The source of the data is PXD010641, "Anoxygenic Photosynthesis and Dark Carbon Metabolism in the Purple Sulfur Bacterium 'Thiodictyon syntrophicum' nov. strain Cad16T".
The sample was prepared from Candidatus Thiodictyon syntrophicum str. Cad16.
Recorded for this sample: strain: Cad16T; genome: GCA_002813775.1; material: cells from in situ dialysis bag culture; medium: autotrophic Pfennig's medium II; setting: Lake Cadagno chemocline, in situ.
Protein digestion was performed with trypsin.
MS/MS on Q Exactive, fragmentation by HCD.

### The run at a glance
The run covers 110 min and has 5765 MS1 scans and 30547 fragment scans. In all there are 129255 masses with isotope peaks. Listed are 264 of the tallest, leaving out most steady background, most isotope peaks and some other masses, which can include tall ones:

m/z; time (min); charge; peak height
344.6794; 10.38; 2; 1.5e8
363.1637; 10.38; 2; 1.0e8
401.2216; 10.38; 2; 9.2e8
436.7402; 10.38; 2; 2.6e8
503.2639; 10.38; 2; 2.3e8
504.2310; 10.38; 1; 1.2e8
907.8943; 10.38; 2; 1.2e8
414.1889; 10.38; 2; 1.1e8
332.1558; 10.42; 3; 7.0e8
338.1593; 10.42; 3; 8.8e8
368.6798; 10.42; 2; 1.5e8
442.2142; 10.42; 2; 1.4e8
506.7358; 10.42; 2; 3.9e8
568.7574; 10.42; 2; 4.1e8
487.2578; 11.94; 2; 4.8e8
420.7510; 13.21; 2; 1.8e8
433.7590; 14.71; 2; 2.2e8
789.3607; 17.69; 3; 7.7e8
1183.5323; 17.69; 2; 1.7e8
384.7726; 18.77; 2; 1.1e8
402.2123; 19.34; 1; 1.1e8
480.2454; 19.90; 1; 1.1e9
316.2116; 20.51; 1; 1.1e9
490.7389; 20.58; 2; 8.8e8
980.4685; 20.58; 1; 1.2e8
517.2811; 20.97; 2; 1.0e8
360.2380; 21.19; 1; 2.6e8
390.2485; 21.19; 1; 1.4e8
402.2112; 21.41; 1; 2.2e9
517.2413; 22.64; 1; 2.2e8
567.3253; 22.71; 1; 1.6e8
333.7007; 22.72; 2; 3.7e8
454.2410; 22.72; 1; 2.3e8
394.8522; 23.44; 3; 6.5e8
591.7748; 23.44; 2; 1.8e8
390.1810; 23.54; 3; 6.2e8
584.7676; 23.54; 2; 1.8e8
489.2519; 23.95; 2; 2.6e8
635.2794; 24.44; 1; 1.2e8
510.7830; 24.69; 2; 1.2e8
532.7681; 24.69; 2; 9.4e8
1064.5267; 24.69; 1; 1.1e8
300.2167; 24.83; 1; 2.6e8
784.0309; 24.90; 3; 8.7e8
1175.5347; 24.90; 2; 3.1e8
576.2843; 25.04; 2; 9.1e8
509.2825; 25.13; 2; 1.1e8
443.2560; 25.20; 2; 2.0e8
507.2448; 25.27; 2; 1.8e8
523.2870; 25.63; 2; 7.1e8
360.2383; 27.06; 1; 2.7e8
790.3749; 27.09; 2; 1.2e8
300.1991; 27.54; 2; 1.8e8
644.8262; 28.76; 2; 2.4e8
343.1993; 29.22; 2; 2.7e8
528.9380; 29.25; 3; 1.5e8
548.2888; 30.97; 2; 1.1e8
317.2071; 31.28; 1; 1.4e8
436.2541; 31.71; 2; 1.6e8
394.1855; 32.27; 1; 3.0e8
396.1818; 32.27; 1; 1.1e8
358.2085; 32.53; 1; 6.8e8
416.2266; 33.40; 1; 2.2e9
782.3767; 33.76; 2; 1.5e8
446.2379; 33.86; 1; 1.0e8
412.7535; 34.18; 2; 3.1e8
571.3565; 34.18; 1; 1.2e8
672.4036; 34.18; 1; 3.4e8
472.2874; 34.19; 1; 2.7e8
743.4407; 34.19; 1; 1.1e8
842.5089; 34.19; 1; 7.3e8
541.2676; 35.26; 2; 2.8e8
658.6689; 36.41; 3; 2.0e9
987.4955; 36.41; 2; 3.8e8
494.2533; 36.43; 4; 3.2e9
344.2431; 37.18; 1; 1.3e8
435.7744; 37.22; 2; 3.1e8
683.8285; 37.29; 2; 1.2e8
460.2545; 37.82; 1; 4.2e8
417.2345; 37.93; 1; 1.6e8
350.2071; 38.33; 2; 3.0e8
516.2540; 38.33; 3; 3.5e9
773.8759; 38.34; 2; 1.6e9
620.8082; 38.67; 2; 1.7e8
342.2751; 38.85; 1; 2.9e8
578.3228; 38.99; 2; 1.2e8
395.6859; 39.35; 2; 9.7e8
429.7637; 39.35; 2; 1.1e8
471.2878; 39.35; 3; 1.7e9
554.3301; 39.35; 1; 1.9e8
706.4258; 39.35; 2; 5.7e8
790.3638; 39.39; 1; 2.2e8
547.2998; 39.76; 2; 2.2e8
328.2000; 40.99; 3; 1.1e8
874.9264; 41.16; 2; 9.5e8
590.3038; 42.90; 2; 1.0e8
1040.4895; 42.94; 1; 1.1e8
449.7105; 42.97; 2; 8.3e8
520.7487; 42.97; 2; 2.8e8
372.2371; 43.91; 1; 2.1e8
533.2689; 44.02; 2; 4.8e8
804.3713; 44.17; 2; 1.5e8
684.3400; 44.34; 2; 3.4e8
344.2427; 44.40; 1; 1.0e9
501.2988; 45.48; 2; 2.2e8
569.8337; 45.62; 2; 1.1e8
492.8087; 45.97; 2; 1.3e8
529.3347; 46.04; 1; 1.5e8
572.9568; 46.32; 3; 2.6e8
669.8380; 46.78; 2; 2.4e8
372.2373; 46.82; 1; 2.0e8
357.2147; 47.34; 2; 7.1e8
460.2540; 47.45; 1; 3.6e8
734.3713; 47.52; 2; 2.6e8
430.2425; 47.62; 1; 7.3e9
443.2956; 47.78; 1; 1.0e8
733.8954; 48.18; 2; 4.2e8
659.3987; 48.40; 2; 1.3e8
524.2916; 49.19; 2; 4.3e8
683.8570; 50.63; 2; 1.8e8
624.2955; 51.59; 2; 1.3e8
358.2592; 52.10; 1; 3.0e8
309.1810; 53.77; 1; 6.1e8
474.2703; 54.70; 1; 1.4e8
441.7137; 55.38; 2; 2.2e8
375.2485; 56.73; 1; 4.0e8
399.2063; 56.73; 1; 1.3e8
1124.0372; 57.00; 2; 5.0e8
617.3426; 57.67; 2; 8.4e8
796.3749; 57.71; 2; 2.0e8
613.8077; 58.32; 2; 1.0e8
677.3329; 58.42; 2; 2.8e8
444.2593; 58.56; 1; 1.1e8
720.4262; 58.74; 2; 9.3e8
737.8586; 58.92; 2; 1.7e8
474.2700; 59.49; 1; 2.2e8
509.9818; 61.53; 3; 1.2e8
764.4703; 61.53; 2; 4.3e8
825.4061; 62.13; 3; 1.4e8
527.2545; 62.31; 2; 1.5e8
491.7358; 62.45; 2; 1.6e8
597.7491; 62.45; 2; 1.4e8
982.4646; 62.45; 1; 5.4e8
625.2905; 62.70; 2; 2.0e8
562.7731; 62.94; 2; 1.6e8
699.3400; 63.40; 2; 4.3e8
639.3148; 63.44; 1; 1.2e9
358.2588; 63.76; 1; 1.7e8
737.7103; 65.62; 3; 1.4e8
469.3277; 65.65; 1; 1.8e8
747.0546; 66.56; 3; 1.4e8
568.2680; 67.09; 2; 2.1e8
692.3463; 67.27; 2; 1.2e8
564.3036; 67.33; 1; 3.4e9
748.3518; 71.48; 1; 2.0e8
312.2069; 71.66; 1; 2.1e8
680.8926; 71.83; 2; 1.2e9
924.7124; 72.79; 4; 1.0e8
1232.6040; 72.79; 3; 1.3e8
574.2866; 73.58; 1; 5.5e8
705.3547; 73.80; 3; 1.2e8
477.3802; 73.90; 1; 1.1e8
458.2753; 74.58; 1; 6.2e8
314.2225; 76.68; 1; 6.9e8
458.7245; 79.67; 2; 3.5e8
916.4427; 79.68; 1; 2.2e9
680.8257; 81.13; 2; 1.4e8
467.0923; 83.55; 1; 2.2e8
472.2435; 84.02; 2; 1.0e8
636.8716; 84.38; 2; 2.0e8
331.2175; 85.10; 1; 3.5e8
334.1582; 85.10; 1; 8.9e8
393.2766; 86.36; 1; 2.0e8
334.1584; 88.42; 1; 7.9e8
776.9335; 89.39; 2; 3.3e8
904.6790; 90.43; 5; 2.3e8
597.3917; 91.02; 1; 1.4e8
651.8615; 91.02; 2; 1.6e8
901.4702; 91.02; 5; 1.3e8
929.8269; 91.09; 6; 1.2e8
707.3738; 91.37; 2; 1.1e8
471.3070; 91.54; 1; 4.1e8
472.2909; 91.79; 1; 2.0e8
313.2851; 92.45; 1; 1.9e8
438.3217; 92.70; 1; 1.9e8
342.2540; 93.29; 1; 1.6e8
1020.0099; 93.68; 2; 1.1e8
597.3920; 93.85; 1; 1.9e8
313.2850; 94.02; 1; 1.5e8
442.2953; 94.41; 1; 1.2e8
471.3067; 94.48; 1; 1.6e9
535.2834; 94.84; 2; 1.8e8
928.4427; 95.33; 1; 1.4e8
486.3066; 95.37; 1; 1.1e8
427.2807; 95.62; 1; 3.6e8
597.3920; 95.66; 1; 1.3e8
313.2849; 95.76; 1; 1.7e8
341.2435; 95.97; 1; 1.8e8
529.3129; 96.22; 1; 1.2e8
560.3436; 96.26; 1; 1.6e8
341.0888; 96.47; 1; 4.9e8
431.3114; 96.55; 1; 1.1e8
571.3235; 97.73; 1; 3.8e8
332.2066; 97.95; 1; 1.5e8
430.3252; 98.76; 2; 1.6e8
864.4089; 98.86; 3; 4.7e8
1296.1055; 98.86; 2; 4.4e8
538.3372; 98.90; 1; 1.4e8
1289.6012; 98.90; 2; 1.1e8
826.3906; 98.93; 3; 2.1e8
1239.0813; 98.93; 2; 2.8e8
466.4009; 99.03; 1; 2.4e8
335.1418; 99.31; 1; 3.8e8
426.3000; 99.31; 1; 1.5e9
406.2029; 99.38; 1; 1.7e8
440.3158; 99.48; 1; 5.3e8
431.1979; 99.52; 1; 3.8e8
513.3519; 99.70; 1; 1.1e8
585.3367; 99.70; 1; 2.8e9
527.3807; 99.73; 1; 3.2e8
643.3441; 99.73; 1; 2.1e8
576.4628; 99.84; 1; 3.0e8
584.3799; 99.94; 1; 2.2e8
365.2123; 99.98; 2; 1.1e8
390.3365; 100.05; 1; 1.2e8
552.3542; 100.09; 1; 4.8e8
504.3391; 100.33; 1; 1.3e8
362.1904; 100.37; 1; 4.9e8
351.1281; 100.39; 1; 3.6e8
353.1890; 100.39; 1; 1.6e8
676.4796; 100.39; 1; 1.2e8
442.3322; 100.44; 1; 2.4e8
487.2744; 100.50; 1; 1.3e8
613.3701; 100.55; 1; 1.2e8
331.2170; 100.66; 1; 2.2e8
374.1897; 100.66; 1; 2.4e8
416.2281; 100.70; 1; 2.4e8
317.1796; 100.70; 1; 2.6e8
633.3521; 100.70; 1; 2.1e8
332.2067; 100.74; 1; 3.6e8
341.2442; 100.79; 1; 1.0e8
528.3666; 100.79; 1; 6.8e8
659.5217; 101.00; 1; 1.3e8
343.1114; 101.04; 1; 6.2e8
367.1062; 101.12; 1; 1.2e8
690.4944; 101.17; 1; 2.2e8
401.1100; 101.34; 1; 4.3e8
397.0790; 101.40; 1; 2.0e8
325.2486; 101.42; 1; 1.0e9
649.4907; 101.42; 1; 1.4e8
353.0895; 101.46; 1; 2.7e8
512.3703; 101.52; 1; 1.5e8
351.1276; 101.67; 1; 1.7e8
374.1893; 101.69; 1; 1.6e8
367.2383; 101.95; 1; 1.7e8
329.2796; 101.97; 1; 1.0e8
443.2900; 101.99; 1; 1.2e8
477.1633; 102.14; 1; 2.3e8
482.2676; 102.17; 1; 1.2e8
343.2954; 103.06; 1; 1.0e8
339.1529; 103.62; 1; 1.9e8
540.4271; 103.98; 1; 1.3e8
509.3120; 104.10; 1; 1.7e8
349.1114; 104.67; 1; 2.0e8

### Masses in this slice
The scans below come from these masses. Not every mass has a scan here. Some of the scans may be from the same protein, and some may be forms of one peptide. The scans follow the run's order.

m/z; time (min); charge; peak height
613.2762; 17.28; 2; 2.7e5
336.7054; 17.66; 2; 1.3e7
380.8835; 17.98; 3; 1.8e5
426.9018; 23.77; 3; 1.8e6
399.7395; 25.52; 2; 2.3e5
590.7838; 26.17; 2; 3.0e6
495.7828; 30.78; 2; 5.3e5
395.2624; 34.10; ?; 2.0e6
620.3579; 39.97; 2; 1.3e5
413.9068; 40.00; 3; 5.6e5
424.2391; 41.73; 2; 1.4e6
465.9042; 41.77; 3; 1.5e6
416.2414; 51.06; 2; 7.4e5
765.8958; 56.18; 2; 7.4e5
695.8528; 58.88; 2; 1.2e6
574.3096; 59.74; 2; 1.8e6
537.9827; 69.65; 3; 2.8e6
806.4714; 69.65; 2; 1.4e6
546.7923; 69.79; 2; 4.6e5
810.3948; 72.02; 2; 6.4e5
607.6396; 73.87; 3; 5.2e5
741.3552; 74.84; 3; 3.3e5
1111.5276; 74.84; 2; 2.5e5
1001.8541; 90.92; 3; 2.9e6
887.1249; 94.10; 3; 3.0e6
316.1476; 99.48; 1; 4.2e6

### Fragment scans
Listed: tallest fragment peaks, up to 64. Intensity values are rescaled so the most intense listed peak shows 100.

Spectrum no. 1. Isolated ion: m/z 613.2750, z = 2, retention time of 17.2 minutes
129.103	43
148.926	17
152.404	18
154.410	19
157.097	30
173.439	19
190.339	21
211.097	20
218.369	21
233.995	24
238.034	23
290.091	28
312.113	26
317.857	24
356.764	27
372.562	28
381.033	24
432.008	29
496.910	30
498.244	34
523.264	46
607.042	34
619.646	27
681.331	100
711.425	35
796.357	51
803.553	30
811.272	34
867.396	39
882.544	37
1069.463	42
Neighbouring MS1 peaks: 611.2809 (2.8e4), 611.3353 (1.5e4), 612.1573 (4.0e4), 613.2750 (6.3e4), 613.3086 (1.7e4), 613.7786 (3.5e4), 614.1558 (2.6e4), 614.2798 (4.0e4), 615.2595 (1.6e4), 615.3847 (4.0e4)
Best match: GVSDADSAGYQR, 90%
Fragment matches:
129.103: a2+
157.097: b2+
523.264: y4+
681.331: y6+
796.357: y7+
867.396: y8+
1069.463: y10+

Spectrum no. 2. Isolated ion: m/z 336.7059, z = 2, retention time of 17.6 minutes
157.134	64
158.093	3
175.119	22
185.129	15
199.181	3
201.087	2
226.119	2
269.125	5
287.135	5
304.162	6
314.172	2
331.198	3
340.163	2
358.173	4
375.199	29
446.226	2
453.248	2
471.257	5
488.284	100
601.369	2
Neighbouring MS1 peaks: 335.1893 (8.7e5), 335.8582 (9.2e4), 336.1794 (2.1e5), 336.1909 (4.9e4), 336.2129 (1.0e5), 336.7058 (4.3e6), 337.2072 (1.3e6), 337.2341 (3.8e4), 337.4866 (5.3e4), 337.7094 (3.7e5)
Best match: ALAQAAK, 80%
Fragment matches:
157.134: a2+
185.129: b2+
471.257: y5-NH3+
488.284: y5+
601.369: y6+

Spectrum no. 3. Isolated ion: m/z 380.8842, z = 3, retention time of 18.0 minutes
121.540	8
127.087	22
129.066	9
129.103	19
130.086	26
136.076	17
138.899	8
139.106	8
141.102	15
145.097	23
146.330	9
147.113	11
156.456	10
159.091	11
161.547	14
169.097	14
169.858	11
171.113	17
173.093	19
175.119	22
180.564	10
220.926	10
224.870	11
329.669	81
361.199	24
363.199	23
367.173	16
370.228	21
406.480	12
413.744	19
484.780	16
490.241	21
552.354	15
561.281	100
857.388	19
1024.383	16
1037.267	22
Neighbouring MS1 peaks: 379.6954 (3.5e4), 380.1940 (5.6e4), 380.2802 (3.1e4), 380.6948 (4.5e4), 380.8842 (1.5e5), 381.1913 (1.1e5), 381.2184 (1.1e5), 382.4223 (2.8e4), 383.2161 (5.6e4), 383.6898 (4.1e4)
Best match: ATAASHASALLK, 85%
Fragment matches:
129.103: y1-H2O+
130.086: y1-NH3+
145.097: a2+
147.113: y1+
173.093: b2+
370.228: y7++
413.744: y8++
484.780: y10++

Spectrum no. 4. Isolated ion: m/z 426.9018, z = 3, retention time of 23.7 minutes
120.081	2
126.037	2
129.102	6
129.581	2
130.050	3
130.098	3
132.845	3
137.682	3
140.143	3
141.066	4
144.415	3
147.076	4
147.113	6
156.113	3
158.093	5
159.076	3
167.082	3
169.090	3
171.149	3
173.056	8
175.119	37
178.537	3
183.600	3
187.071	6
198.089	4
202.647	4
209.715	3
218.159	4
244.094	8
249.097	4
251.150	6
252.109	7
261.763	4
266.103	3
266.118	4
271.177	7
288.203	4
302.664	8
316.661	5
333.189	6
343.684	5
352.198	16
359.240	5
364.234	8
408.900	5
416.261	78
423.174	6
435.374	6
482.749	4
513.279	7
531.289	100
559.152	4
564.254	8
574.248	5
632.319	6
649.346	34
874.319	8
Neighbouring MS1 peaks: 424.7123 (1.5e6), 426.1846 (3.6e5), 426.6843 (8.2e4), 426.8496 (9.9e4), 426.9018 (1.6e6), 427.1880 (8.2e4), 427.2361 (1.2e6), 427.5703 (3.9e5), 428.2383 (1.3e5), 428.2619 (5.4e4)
Best match: LIHNNGVDGALR, 99%
Fragment matches:
158.093: y1-NH3+
173.056: int DG
175.119: y1+
244.094: int DGA
251.150: int IH
252.109: int HN
271.177: y2-NH3+
288.203: y2+
316.661: b6-NH3++
359.240: y3+
364.234: b3+
416.261: y4+
423.174: int HNNG
513.279: y5-H2O+
531.289: y5+
632.319: b6-NH3+
649.346: b6+

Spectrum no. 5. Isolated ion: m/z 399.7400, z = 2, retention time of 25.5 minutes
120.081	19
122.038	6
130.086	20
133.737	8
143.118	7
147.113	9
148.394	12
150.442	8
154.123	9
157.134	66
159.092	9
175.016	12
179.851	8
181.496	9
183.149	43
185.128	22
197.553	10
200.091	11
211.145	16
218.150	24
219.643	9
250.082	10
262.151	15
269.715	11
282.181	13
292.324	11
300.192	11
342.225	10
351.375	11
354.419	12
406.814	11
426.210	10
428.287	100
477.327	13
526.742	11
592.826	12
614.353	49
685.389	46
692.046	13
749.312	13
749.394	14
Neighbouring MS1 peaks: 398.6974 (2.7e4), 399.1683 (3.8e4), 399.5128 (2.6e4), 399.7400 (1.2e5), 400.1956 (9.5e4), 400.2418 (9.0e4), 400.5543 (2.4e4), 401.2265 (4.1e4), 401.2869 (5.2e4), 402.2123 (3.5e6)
Best match: LAADPIAK, 80%
Fragment matches:
130.086: y1-NH3+
147.113: y1+
157.134: a2+
183.149: int PI-CO
185.128: b2+
211.145: int PI
218.150: y2+
282.181: int PIA
428.287: y4+
614.353: y6+
685.389: y7+

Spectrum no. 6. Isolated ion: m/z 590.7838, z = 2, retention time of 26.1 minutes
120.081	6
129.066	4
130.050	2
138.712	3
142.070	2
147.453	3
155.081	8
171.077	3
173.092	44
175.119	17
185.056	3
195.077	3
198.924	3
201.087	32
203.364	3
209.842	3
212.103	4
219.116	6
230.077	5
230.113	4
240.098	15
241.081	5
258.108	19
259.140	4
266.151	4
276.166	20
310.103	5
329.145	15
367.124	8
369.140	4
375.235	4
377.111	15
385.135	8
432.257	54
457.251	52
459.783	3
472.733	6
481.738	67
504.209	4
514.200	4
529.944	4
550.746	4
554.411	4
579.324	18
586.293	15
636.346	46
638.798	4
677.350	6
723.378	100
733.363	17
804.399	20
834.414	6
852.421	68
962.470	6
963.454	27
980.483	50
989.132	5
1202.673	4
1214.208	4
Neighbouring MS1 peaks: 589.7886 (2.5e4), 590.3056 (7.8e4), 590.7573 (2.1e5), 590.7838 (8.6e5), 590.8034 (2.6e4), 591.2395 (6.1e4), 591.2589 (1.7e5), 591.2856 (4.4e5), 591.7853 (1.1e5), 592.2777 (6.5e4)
Best match: AEQESGFGVTR, 99%
Fragment matches:
120.081: imm(F)
173.092: a2+
175.119: y1+
201.087: b2+
230.113: int EQ-CO
240.098: int EQ-H2O
258.108: int EQ
259.140: y2-NH3+
276.166: y2+
329.145: b3+
375.235: y3+
432.257: y4+
481.738: y9-H2O++
579.324: y5+
636.346: y6+
723.378: y7+
834.414: y8-H2O+
852.421: y8+
962.470: y9-H2O+
963.454: y9-NH3+
980.483: y9+
Probably mixed in: DNM(ox)AFEPGQR (2+, m/z 590.75): b2+ 230.077, b3+ 377.111, y4+ 457.251, y5+ 586.293, y6+ 733.363, y7+ 804.399

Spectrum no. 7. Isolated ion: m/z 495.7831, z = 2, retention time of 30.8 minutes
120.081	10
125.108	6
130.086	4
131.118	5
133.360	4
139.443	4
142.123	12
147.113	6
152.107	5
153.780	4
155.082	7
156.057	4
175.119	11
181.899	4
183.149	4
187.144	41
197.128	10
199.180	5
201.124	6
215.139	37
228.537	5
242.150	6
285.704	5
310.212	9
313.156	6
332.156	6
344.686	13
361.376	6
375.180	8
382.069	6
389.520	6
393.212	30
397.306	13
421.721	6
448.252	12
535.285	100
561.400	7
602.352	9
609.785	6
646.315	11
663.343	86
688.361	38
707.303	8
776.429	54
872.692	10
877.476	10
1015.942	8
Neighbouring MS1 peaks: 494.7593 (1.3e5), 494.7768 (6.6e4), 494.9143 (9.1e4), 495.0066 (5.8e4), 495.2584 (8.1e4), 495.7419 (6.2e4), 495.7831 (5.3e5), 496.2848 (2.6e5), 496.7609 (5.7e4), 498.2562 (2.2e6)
Best match: LTIQSVSSR, 99%
Fragment matches:
175.119: y1+
187.144: a2+
197.128: b2-H2O+
215.139: b2+
242.150: int IQ
310.212: b3-H2O+
332.156: y3-NH3+
448.252: y4+
535.285: y5+
646.315: y6-NH3+
663.343: y6+
776.429: y7+
877.476: y8+

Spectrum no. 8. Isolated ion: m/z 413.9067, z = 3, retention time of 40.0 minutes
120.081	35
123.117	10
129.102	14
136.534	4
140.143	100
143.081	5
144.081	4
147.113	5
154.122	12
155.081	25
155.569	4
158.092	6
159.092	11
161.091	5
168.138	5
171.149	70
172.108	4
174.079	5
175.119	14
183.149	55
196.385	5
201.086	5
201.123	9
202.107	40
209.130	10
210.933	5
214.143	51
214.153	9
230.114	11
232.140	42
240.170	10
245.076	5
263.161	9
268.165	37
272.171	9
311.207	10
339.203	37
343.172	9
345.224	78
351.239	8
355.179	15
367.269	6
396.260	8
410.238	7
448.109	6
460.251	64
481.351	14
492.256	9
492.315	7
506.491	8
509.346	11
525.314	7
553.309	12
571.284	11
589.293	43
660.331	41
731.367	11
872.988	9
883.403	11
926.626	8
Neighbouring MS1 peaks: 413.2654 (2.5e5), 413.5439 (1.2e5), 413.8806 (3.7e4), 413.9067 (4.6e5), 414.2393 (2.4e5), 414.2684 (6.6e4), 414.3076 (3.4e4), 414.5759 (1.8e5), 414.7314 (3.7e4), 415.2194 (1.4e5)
Best match: KLPGIAAEDIGR, 99%
Fragment matches:
158.092: y1-NH3+
175.119: y1+
232.140: y2+
268.165: int LPG
339.203: int PGIA
345.224: y3+
396.260: b4+
410.238: int PGIAA
460.251: y4+
481.351: a5+
492.315: b5-NH3+
509.346: b5+
571.284: y5-H2O+
589.293: y5+
660.331: y6+
731.367: y7+

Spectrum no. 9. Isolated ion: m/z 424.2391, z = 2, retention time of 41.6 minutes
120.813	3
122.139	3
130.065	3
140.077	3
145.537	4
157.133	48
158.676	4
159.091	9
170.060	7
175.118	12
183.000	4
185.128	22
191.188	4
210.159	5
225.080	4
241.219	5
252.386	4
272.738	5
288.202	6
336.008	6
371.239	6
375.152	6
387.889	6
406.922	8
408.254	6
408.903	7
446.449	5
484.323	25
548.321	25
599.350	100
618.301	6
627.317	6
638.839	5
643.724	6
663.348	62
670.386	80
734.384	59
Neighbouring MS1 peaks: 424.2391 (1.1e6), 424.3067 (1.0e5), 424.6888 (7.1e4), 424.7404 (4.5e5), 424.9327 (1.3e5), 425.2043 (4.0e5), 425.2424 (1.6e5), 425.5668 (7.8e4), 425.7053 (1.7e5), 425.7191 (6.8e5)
Best match: LADLM(ox)LR, 99%
Fragment matches:
157.133: a2+
175.118: y1+
185.128: b2+
288.202: y2+
371.239: y3-CH4SO+
484.323: y4-CH4SO+
548.321: y4+
599.350: y5-CH4SO+
663.348: y5+
670.386: y6-CH4SO+
734.384: y6+

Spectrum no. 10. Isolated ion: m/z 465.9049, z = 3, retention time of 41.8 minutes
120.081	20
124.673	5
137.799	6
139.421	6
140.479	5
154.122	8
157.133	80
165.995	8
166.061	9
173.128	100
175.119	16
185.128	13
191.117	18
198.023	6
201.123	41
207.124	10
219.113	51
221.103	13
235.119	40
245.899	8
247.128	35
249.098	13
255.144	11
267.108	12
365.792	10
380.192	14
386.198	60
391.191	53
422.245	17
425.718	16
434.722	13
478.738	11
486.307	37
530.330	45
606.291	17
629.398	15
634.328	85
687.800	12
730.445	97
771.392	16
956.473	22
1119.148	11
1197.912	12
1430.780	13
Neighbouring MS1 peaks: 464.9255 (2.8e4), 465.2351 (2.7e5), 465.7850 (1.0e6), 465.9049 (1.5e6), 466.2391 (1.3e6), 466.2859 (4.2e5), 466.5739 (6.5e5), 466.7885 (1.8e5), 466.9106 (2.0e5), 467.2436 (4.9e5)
Best match: AILDDPHGGFTPR, 90%
Fragment matches:
120.081: imm(F)
157.133: a2+
175.119: y1+
185.128: b2+
255.144: y2-NH3+
386.198: y7++
425.718: y8-H2O++
434.722: y8++
606.291: y11++
634.328: y6+
771.392: y7+

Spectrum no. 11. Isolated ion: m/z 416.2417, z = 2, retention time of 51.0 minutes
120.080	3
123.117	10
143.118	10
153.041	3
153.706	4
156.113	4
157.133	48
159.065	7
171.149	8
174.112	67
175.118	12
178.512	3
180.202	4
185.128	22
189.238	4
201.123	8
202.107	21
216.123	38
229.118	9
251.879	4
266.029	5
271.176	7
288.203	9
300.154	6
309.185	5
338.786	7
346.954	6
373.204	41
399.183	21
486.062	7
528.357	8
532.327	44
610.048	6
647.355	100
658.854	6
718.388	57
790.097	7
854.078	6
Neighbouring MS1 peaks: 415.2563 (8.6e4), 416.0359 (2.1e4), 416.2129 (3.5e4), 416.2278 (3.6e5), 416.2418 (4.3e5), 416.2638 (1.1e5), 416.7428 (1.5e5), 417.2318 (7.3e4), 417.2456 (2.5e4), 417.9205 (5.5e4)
Against scan 9, the neutral mass is about 15.99 Da lighter. Recurring here: scan 9's b2+, y1+ and y2+. Shifted by that mass: scan 9's y4+ to 532.327, y5+ to 647.355, y6+ to 718.388.
Best match: LADLMLR, 99%
Fragment matches:
157.133: a2+
175.118: y1+
185.128: b2+
201.123: int DL-CO
229.118: int DL
271.176: y2-NH3+
288.203: y2+
300.154: b3+
532.327: y4+
647.355: y5+
718.388: y6+

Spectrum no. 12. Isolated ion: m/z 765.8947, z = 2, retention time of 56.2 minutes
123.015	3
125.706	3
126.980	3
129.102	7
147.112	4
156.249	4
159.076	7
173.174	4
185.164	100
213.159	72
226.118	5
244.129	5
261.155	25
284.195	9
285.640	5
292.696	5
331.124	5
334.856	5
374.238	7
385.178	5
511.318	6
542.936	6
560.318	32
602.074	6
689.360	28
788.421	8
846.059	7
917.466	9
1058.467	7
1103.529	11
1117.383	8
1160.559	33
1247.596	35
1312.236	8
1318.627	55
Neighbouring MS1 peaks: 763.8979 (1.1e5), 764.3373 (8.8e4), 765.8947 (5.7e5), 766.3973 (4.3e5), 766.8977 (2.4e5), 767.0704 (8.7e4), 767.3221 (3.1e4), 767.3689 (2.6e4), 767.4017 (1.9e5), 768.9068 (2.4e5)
Best match: LVASGGEEVEWINK, 99%
Fragment matches:
129.102: y1-H2O+
147.112: y1+
159.076: int AS
185.164: a2+
213.159: b2+
244.129: y2-NH3+
261.155: y2+
284.195: b3+
331.124: int SGGE
374.238: y3+
560.318: y4+
689.360: y5+
788.421: y6+
917.466: y7+
1103.529: y9+
1160.559: y10+
1247.596: y11+
1318.627: y12+

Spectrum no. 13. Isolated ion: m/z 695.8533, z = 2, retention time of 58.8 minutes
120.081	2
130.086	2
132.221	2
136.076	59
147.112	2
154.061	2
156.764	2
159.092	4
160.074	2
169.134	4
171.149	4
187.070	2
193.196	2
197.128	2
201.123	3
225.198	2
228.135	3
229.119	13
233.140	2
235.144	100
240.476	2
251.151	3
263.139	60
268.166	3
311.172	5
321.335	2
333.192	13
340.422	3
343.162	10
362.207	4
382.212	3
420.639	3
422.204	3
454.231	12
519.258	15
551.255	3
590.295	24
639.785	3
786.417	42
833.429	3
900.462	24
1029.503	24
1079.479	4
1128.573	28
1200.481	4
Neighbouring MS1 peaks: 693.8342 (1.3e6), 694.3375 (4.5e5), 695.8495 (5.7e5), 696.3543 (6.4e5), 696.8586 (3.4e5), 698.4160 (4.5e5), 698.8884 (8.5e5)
Best match: YVVENPVAGEWK, 99%
Fragment matches:
130.086: y1-NH3+
136.076: imm(Y)
147.112: y1+
159.092: imm(W)
169.134: int PV-CO
187.070: int GE
197.128: int PV
201.123: int VE-CO
228.135: int VAG
229.119: int VE
235.144: a2+
263.139: b2+
268.166: int PVA
311.172: int NPV
333.192: y2+
343.162: int VEN
362.207: b3+
382.212: int NPVA
454.231: int PVAGE
519.258: y4+
590.295: y5+
786.417: y7+
900.462: y8+
1029.503: y9+
1128.573: y10+

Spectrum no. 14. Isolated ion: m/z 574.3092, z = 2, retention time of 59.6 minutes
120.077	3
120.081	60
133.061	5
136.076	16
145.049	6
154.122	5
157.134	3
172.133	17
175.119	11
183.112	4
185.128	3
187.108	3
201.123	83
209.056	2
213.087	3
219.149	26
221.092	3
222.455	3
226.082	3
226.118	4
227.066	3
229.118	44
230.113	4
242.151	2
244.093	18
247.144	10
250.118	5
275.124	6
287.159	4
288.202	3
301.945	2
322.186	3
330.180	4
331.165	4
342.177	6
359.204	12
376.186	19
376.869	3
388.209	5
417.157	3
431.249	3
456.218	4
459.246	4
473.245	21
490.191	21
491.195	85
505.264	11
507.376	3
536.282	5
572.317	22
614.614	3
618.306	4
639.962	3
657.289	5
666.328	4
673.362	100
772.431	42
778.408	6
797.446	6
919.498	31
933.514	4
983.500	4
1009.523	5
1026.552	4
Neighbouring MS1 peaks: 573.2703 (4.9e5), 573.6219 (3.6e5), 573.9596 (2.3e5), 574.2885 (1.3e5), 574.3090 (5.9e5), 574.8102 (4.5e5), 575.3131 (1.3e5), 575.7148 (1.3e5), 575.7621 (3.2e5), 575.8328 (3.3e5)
Best match: DIFVTVNPSR, 99%
Fragment matches:
120.081: imm(F)
175.119: y1+
201.123: a2+
219.149: int FV-CO
229.118: b2+
247.144: int FV
342.177: y3-NH3+
359.204: y3+
376.186: b3+
456.218: y4-NH3+
473.245: y4+
572.317: y5+
673.362: y6+
772.431: y7+
919.498: y8+

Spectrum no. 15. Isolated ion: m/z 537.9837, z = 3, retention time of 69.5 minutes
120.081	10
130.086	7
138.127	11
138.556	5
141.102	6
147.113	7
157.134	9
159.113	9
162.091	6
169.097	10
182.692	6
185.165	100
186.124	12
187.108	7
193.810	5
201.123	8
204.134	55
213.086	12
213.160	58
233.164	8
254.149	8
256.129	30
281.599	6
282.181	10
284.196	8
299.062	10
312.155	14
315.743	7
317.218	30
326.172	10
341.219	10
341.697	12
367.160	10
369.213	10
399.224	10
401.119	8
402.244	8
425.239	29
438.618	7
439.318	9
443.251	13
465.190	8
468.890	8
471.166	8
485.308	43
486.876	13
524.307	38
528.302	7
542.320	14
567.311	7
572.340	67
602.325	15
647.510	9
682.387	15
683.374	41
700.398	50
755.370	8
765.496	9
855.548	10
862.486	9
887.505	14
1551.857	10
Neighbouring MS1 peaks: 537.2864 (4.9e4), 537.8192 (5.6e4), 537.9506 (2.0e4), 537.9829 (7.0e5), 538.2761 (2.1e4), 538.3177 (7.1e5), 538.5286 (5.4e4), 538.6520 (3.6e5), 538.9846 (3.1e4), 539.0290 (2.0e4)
Best match: VIETVLASVQSPAIGK, 99%
Fragment matches:
130.086: y1-NH3+
141.102: int PA-CO
147.113: y1+
159.113: y3++
169.097: int PA
185.165: a2+
186.124: y2-H2O+
187.108: y2-NH3+
201.123: int TV
204.134: y2+
213.160: b2+
256.129: int SPA
282.181: int PAI
284.196: int VLA
317.218: y3+
341.697: y7-H2O++
369.213: int SPAI
425.239: b4-H2O+
443.251: b4+
485.308: y5+
524.307: b5-H2O+
542.320: b5+
572.340: y6+
682.387: y7-H2O+
683.374: y7-NH3+
700.398: y7+

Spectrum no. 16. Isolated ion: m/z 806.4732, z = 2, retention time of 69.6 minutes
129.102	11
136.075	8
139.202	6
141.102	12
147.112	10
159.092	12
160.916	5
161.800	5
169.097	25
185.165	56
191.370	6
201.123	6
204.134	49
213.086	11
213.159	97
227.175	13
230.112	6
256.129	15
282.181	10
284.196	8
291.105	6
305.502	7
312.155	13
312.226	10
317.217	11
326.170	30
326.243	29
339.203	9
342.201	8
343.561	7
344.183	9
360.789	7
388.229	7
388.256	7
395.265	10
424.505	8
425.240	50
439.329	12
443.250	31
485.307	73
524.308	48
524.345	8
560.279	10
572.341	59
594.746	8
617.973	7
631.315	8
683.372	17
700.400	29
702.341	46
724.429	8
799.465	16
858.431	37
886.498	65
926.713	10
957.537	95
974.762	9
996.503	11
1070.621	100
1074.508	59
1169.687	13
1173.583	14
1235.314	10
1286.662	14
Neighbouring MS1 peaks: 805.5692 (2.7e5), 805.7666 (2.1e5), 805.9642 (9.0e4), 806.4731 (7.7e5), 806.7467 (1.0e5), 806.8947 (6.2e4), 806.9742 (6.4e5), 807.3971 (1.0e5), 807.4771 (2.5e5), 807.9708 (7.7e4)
Same neutral mass as scan 15, in a different charge state and at about the same time. The peaks in common include scan 15's b2+, b4+, y1+, y2+, y3+, y5+, y6+ and y7+.
Best match: VIETVLASVQSPAIGK, 99%
Fragment matches:
129.102: y1-H2O+
141.102: int PA-CO
147.112: y1+
169.097: int PA
185.165: a2+
201.123: int TV
204.134: y2+
213.159: b2+
256.129: int SPA
282.181: int PAI
284.196: int VLA
317.217: y3+
326.170: int IET-H2O
339.203: int PAIG
342.201: b3+
344.183: int IET
388.256: y4+
425.240: b4-H2O+
443.250: b4+
485.307: y5+
524.308: b5-H2O+
572.341: y6+
683.372: y7-NH3+
700.400: y7+
799.465: y8+
886.498: y9+
957.537: y10+
1070.621: y11+
1169.687: y12+

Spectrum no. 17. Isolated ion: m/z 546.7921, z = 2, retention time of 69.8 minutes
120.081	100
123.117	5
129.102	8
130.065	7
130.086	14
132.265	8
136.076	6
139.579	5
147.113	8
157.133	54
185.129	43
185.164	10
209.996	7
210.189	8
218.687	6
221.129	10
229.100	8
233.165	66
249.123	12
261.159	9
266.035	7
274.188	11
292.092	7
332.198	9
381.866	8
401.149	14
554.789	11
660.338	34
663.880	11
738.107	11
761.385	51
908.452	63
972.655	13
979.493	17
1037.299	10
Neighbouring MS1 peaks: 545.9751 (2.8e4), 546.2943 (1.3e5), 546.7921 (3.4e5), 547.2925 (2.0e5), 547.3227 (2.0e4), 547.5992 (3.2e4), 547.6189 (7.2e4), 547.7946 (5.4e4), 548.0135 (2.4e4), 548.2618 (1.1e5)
Best match: LAFTLPMGDK, 99%
Fragment matches:
120.081: imm(F)
129.102: y1-H2O+
130.086: y1-NH3+
147.113: y1+
157.133: a2+
185.129: b2+
221.129: int FT-CO
229.100: int PM
249.123: int FT
332.198: b3+
401.149: int PMGD
660.338: y6+
761.385: y7+
908.452: y8+
979.493: y9+

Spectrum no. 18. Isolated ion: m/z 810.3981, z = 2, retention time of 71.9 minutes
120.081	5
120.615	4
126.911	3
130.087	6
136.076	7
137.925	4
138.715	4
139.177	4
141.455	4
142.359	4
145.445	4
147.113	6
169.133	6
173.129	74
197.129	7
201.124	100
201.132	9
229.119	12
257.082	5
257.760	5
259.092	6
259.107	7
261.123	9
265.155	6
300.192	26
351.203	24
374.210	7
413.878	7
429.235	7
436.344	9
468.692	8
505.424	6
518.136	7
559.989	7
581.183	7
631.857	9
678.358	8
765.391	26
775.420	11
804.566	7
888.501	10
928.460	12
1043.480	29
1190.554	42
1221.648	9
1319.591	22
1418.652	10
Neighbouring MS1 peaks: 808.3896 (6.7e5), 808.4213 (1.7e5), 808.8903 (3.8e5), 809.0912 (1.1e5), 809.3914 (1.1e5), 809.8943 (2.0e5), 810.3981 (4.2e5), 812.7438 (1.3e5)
Best match: SIVEFDYSNNVGFK at M+1, 90%
Fragment matches:
120.081: imm(F)
130.087: y1-NH3+
136.076: imm(Y)
147.113: y1+
173.129: a2+
201.124: b2+
229.119: int VE
300.192: b3+
351.203: y3+
429.235: b4+
678.358: y6+
765.391: y7+
928.460: y8+
1043.480: y9+
1190.554: y10+
1319.591: y11+
1418.652: y12+

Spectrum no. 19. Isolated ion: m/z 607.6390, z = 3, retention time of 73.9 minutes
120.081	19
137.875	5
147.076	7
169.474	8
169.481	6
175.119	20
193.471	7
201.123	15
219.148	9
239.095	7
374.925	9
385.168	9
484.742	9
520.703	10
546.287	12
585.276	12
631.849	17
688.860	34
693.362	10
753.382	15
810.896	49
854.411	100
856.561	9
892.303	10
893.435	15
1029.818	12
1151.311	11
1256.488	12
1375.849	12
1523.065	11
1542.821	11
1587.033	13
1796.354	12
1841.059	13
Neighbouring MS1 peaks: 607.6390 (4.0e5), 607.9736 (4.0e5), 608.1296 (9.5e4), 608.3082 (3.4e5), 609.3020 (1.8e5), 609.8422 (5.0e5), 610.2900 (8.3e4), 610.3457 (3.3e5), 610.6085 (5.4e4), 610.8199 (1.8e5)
Best match: LSDEDRLVEAFEIER, 99%
Fragment matches:
120.081: imm(F)
175.119: y1+
201.123: b2+
546.287: y4+
688.860: y11++
693.362: y5+
753.382: y12++
810.896: y13++
854.411: y14++
893.435: y7+

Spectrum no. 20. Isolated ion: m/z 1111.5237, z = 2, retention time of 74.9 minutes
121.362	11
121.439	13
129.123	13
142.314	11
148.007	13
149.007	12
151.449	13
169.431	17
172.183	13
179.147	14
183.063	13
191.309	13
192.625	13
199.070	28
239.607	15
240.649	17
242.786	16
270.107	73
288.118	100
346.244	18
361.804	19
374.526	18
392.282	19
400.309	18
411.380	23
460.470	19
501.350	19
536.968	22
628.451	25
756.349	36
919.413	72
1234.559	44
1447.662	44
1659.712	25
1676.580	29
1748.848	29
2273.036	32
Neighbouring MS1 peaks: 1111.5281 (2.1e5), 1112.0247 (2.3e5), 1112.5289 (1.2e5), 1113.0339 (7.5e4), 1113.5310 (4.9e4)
Best match: DTAVSTSLNVTDVYTTDTYR, 90%
Fragment matches:
199.070: b2-H2O+
270.107: b3-H2O+
288.118: b3+
756.349: y6+
919.413: y7+
1234.559: y10+
1447.662: y12+
1748.848: y15+

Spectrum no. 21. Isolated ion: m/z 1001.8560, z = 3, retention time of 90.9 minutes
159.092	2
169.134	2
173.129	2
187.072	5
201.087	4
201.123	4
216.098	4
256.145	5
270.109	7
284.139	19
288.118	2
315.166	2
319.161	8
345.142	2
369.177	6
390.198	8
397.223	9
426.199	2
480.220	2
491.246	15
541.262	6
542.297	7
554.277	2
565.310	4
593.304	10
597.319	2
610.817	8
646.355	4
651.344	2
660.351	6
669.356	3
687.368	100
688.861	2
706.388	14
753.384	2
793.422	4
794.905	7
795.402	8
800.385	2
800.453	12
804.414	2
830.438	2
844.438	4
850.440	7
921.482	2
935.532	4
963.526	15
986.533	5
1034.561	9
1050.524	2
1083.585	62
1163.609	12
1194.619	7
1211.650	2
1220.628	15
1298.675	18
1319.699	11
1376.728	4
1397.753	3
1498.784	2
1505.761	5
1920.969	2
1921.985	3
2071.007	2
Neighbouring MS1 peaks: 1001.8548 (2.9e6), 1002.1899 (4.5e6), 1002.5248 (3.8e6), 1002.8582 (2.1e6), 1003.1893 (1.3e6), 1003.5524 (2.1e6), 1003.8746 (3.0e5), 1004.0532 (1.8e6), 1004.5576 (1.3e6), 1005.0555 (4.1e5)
Best match: IGGDHLISGLAEGVGETVSQPWIPVTAGDK, 99%
Fragment matches:
159.092: imm(W)
173.129: int IS-CO
187.072: int EG
201.087: int AE
201.123: int IS
216.098: int SQ
256.145: int PW-CO
270.109: int GET-H2O
284.139: int PW
288.118: int GET
315.166: int VSQ
319.161: y3+
345.142: int TAGD
390.198: y4+
397.223: int PWI
480.220: b5+
491.246: y5+
541.262: int PVTAGD
542.297: y10++
565.310: a6+
593.304: b6+
597.319: y11-H2O++
610.817: b13++
651.344: b14-H2O++
660.351: b14++
669.356: y7-H2O+
687.368: y7+
688.861: b15++
706.388: b7+
753.384: b16++
793.422: b8+
794.905: b17-H2O++
795.402: b17-H2O++ 13C
800.453: y8+
844.438: b18-H2O++
850.440: b9+
935.532: a10+
963.526: b10+
986.533: y9+
1034.561: b11+
1083.585: y10+
1163.609: b12+
1194.619: y11-NH3+
1211.650: y11+
1220.628: b13+
1298.675: y12+
1319.699: b14+
1376.728: b15+
1397.753: y13+
1498.784: y14+
1505.761: b16+
1920.969: b20+
1921.985: b20+ 13C

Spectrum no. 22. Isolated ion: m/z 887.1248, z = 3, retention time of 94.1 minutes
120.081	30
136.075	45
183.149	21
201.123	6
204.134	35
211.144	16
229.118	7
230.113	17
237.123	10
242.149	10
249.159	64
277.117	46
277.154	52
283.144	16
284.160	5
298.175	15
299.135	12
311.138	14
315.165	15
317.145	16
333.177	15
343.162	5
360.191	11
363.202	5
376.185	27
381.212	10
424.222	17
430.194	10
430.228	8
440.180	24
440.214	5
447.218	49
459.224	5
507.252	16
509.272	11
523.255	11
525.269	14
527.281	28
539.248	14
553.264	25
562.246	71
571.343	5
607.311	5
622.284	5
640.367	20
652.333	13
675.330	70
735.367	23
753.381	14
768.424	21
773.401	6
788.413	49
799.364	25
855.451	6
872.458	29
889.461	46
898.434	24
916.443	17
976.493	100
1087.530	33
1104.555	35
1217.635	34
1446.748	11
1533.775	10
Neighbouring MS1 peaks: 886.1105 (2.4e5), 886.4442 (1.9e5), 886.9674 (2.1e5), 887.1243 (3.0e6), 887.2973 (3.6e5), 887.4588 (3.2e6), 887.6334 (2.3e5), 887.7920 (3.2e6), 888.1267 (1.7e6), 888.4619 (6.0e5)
Best match: LYFEVTYPLSTQLQSTLLDNEGK, 99%
Fragment matches:
120.081: imm(F)
136.075: imm(Y)
183.149: int PL-CO
201.123: int VT
204.134: y2+
211.144: int PL
229.118: int EV
230.113: int TQ
242.149: int QL
249.159: a2+
277.117: int FE
277.154: b2+
283.144: int YF-CO
298.175: int PLS
299.135: int STQ-H2O
311.138: int YF
315.165: y3-H2O+
317.145: int STQ
333.177: y3+
343.162: int LDN
376.185: int FEV
424.222: b3+
430.194: y4-NH3+
430.228: int LSTQ
440.180: int YFE
447.218: y4+
525.269: a4+
527.281: int PLSTQ
539.248: int YFEV
553.264: b4+
562.246: y5+
640.367: int PLSTQL
652.333: b5+
675.330: y6+
735.367: b6-H2O+
753.381: b6+
788.413: y7+
872.458: y16++
889.461: y8+
898.434: b7-H2O+
916.443: b7+
976.493: y9+
1087.530: y10-NH3+
1104.555: y10+
1217.635: y11+
1446.748: y13+
1533.775: y14+

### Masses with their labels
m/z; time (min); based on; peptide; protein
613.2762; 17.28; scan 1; GVSDADSAGYQR; GYF domain-containing protein (A0A2K8U478)
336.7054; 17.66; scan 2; ALAQAAK (uncertain); Nucleoside-diphosphate sugar epimerase (A0A2K8U7V4), if the peptide is right
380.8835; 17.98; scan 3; ATAASHASALLK; GYF domain-containing protein (A0A2K8U478)
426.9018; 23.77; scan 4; LIHNNGVDGALR; CARDB domain-containing protein (A0A2K8UGR2)
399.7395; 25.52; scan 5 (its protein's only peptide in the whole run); LAADPIAK (uncertain); Methyl-accepting transducer domain-containing protein (A0A2K8U6V0), if the peptide is right (rests on one peptide)
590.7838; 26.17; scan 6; AEQESGFGVTR; CARDB domain-containing protein (A0A2K8UGR2)
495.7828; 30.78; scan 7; LTIQSVSSR; CARDB domain-containing protein (A0A2K8UGR2)
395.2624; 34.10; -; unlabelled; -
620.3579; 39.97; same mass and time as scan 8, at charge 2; KLPGIAAEDIGR; Nucleoside-diphosphate sugar epimerase (A0A2K8U7V4)
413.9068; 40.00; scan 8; KLPGIAAEDIGR; Nucleoside-diphosphate sugar epimerase (A0A2K8U7V4)
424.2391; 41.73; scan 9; LADLM(ox)LR; CARDB domain-containing protein (A0A2K8UGR2)
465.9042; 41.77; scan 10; AILDDPHGGFTPR; Nucleoside-diphosphate sugar epimerase (A0A2K8U7V4)
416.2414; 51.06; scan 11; LADLMLR; CARDB domain-containing protein (A0A2K8UGR2)
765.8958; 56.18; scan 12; LVASGGEEVEWINK; CARDB domain-containing protein (A0A2K8UGR2)
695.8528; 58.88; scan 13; YVVENPVAGEWK; CARDB domain-containing protein (A0A2K8UGR2)
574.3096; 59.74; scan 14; DIFVTVNPSR; CARDB domain-containing protein (A0A2K8UGR2)
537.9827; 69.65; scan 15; VIETVLASVQSPAIGK; CARDB domain-containing protein (A0A2K8UGR2)
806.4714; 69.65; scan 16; VIETVLASVQSPAIGK; CARDB domain-containing protein (A0A2K8UGR2)
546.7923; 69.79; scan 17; LAFTLPMGDK; Nucleoside-diphosphate sugar epimerase (A0A2K8U7V4)
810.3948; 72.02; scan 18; SIVEFDYSNNVGFK at M+1; CARDB domain-containing protein (A0A2K8UGR2)
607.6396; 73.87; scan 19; LSDEDRLVEAFEIER; GYF domain-containing protein (A0A2K8U478)
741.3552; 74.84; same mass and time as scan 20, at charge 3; DTAVSTSLNVTDVYTTDTYR; CARDB domain-containing protein (A0A2K8UGR2)
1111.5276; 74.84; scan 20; DTAVSTSLNVTDVYTTDTYR; CARDB domain-containing protein (A0A2K8UGR2)
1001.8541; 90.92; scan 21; IGGDHLISGLAEGVGETVSQPWIPVTAGDK; CARDB domain-containing protein (A0A2K8UGR2)
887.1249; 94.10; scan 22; LYFEVTYPLSTQLQSTLLDNEGK; CARDB domain-containing protein (A0A2K8UGR2)
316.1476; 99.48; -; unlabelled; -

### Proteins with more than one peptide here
- Scans 1, 3 and 19: 3 peptides of GYF domain-containing protein (THSYN_05140, A0A2K8U478, Candidatus Thiodictyon). These scans cover residues 95-109, 641-652 and 1059-1070 of its 1253 residues.
- Scans 4, 6, 7, 9, 11, 12, 13, 14, 15, 16, 18, 20, 21 and 22: 12 peptides of CARDB domain-containing protein (THSYN_09635, A0A2K8UGR2, Candidatus Thiodictyon). These scans cover residues 532-554, 560-570, 572-592, 759-774, 785-803, 877-890, 930-949 and 1012-1065 of its 1108 residues.
- Scans 8, 10 and 17: 3 peptides of Nucleoside-diphosphate sugar epimerase (THSYN_12095, A0A2K8U7V4, Candidatus Thiodictyon). These scans cover residues 23-35 and 186-207 of its 316 residues. Scan 2 may belong here too.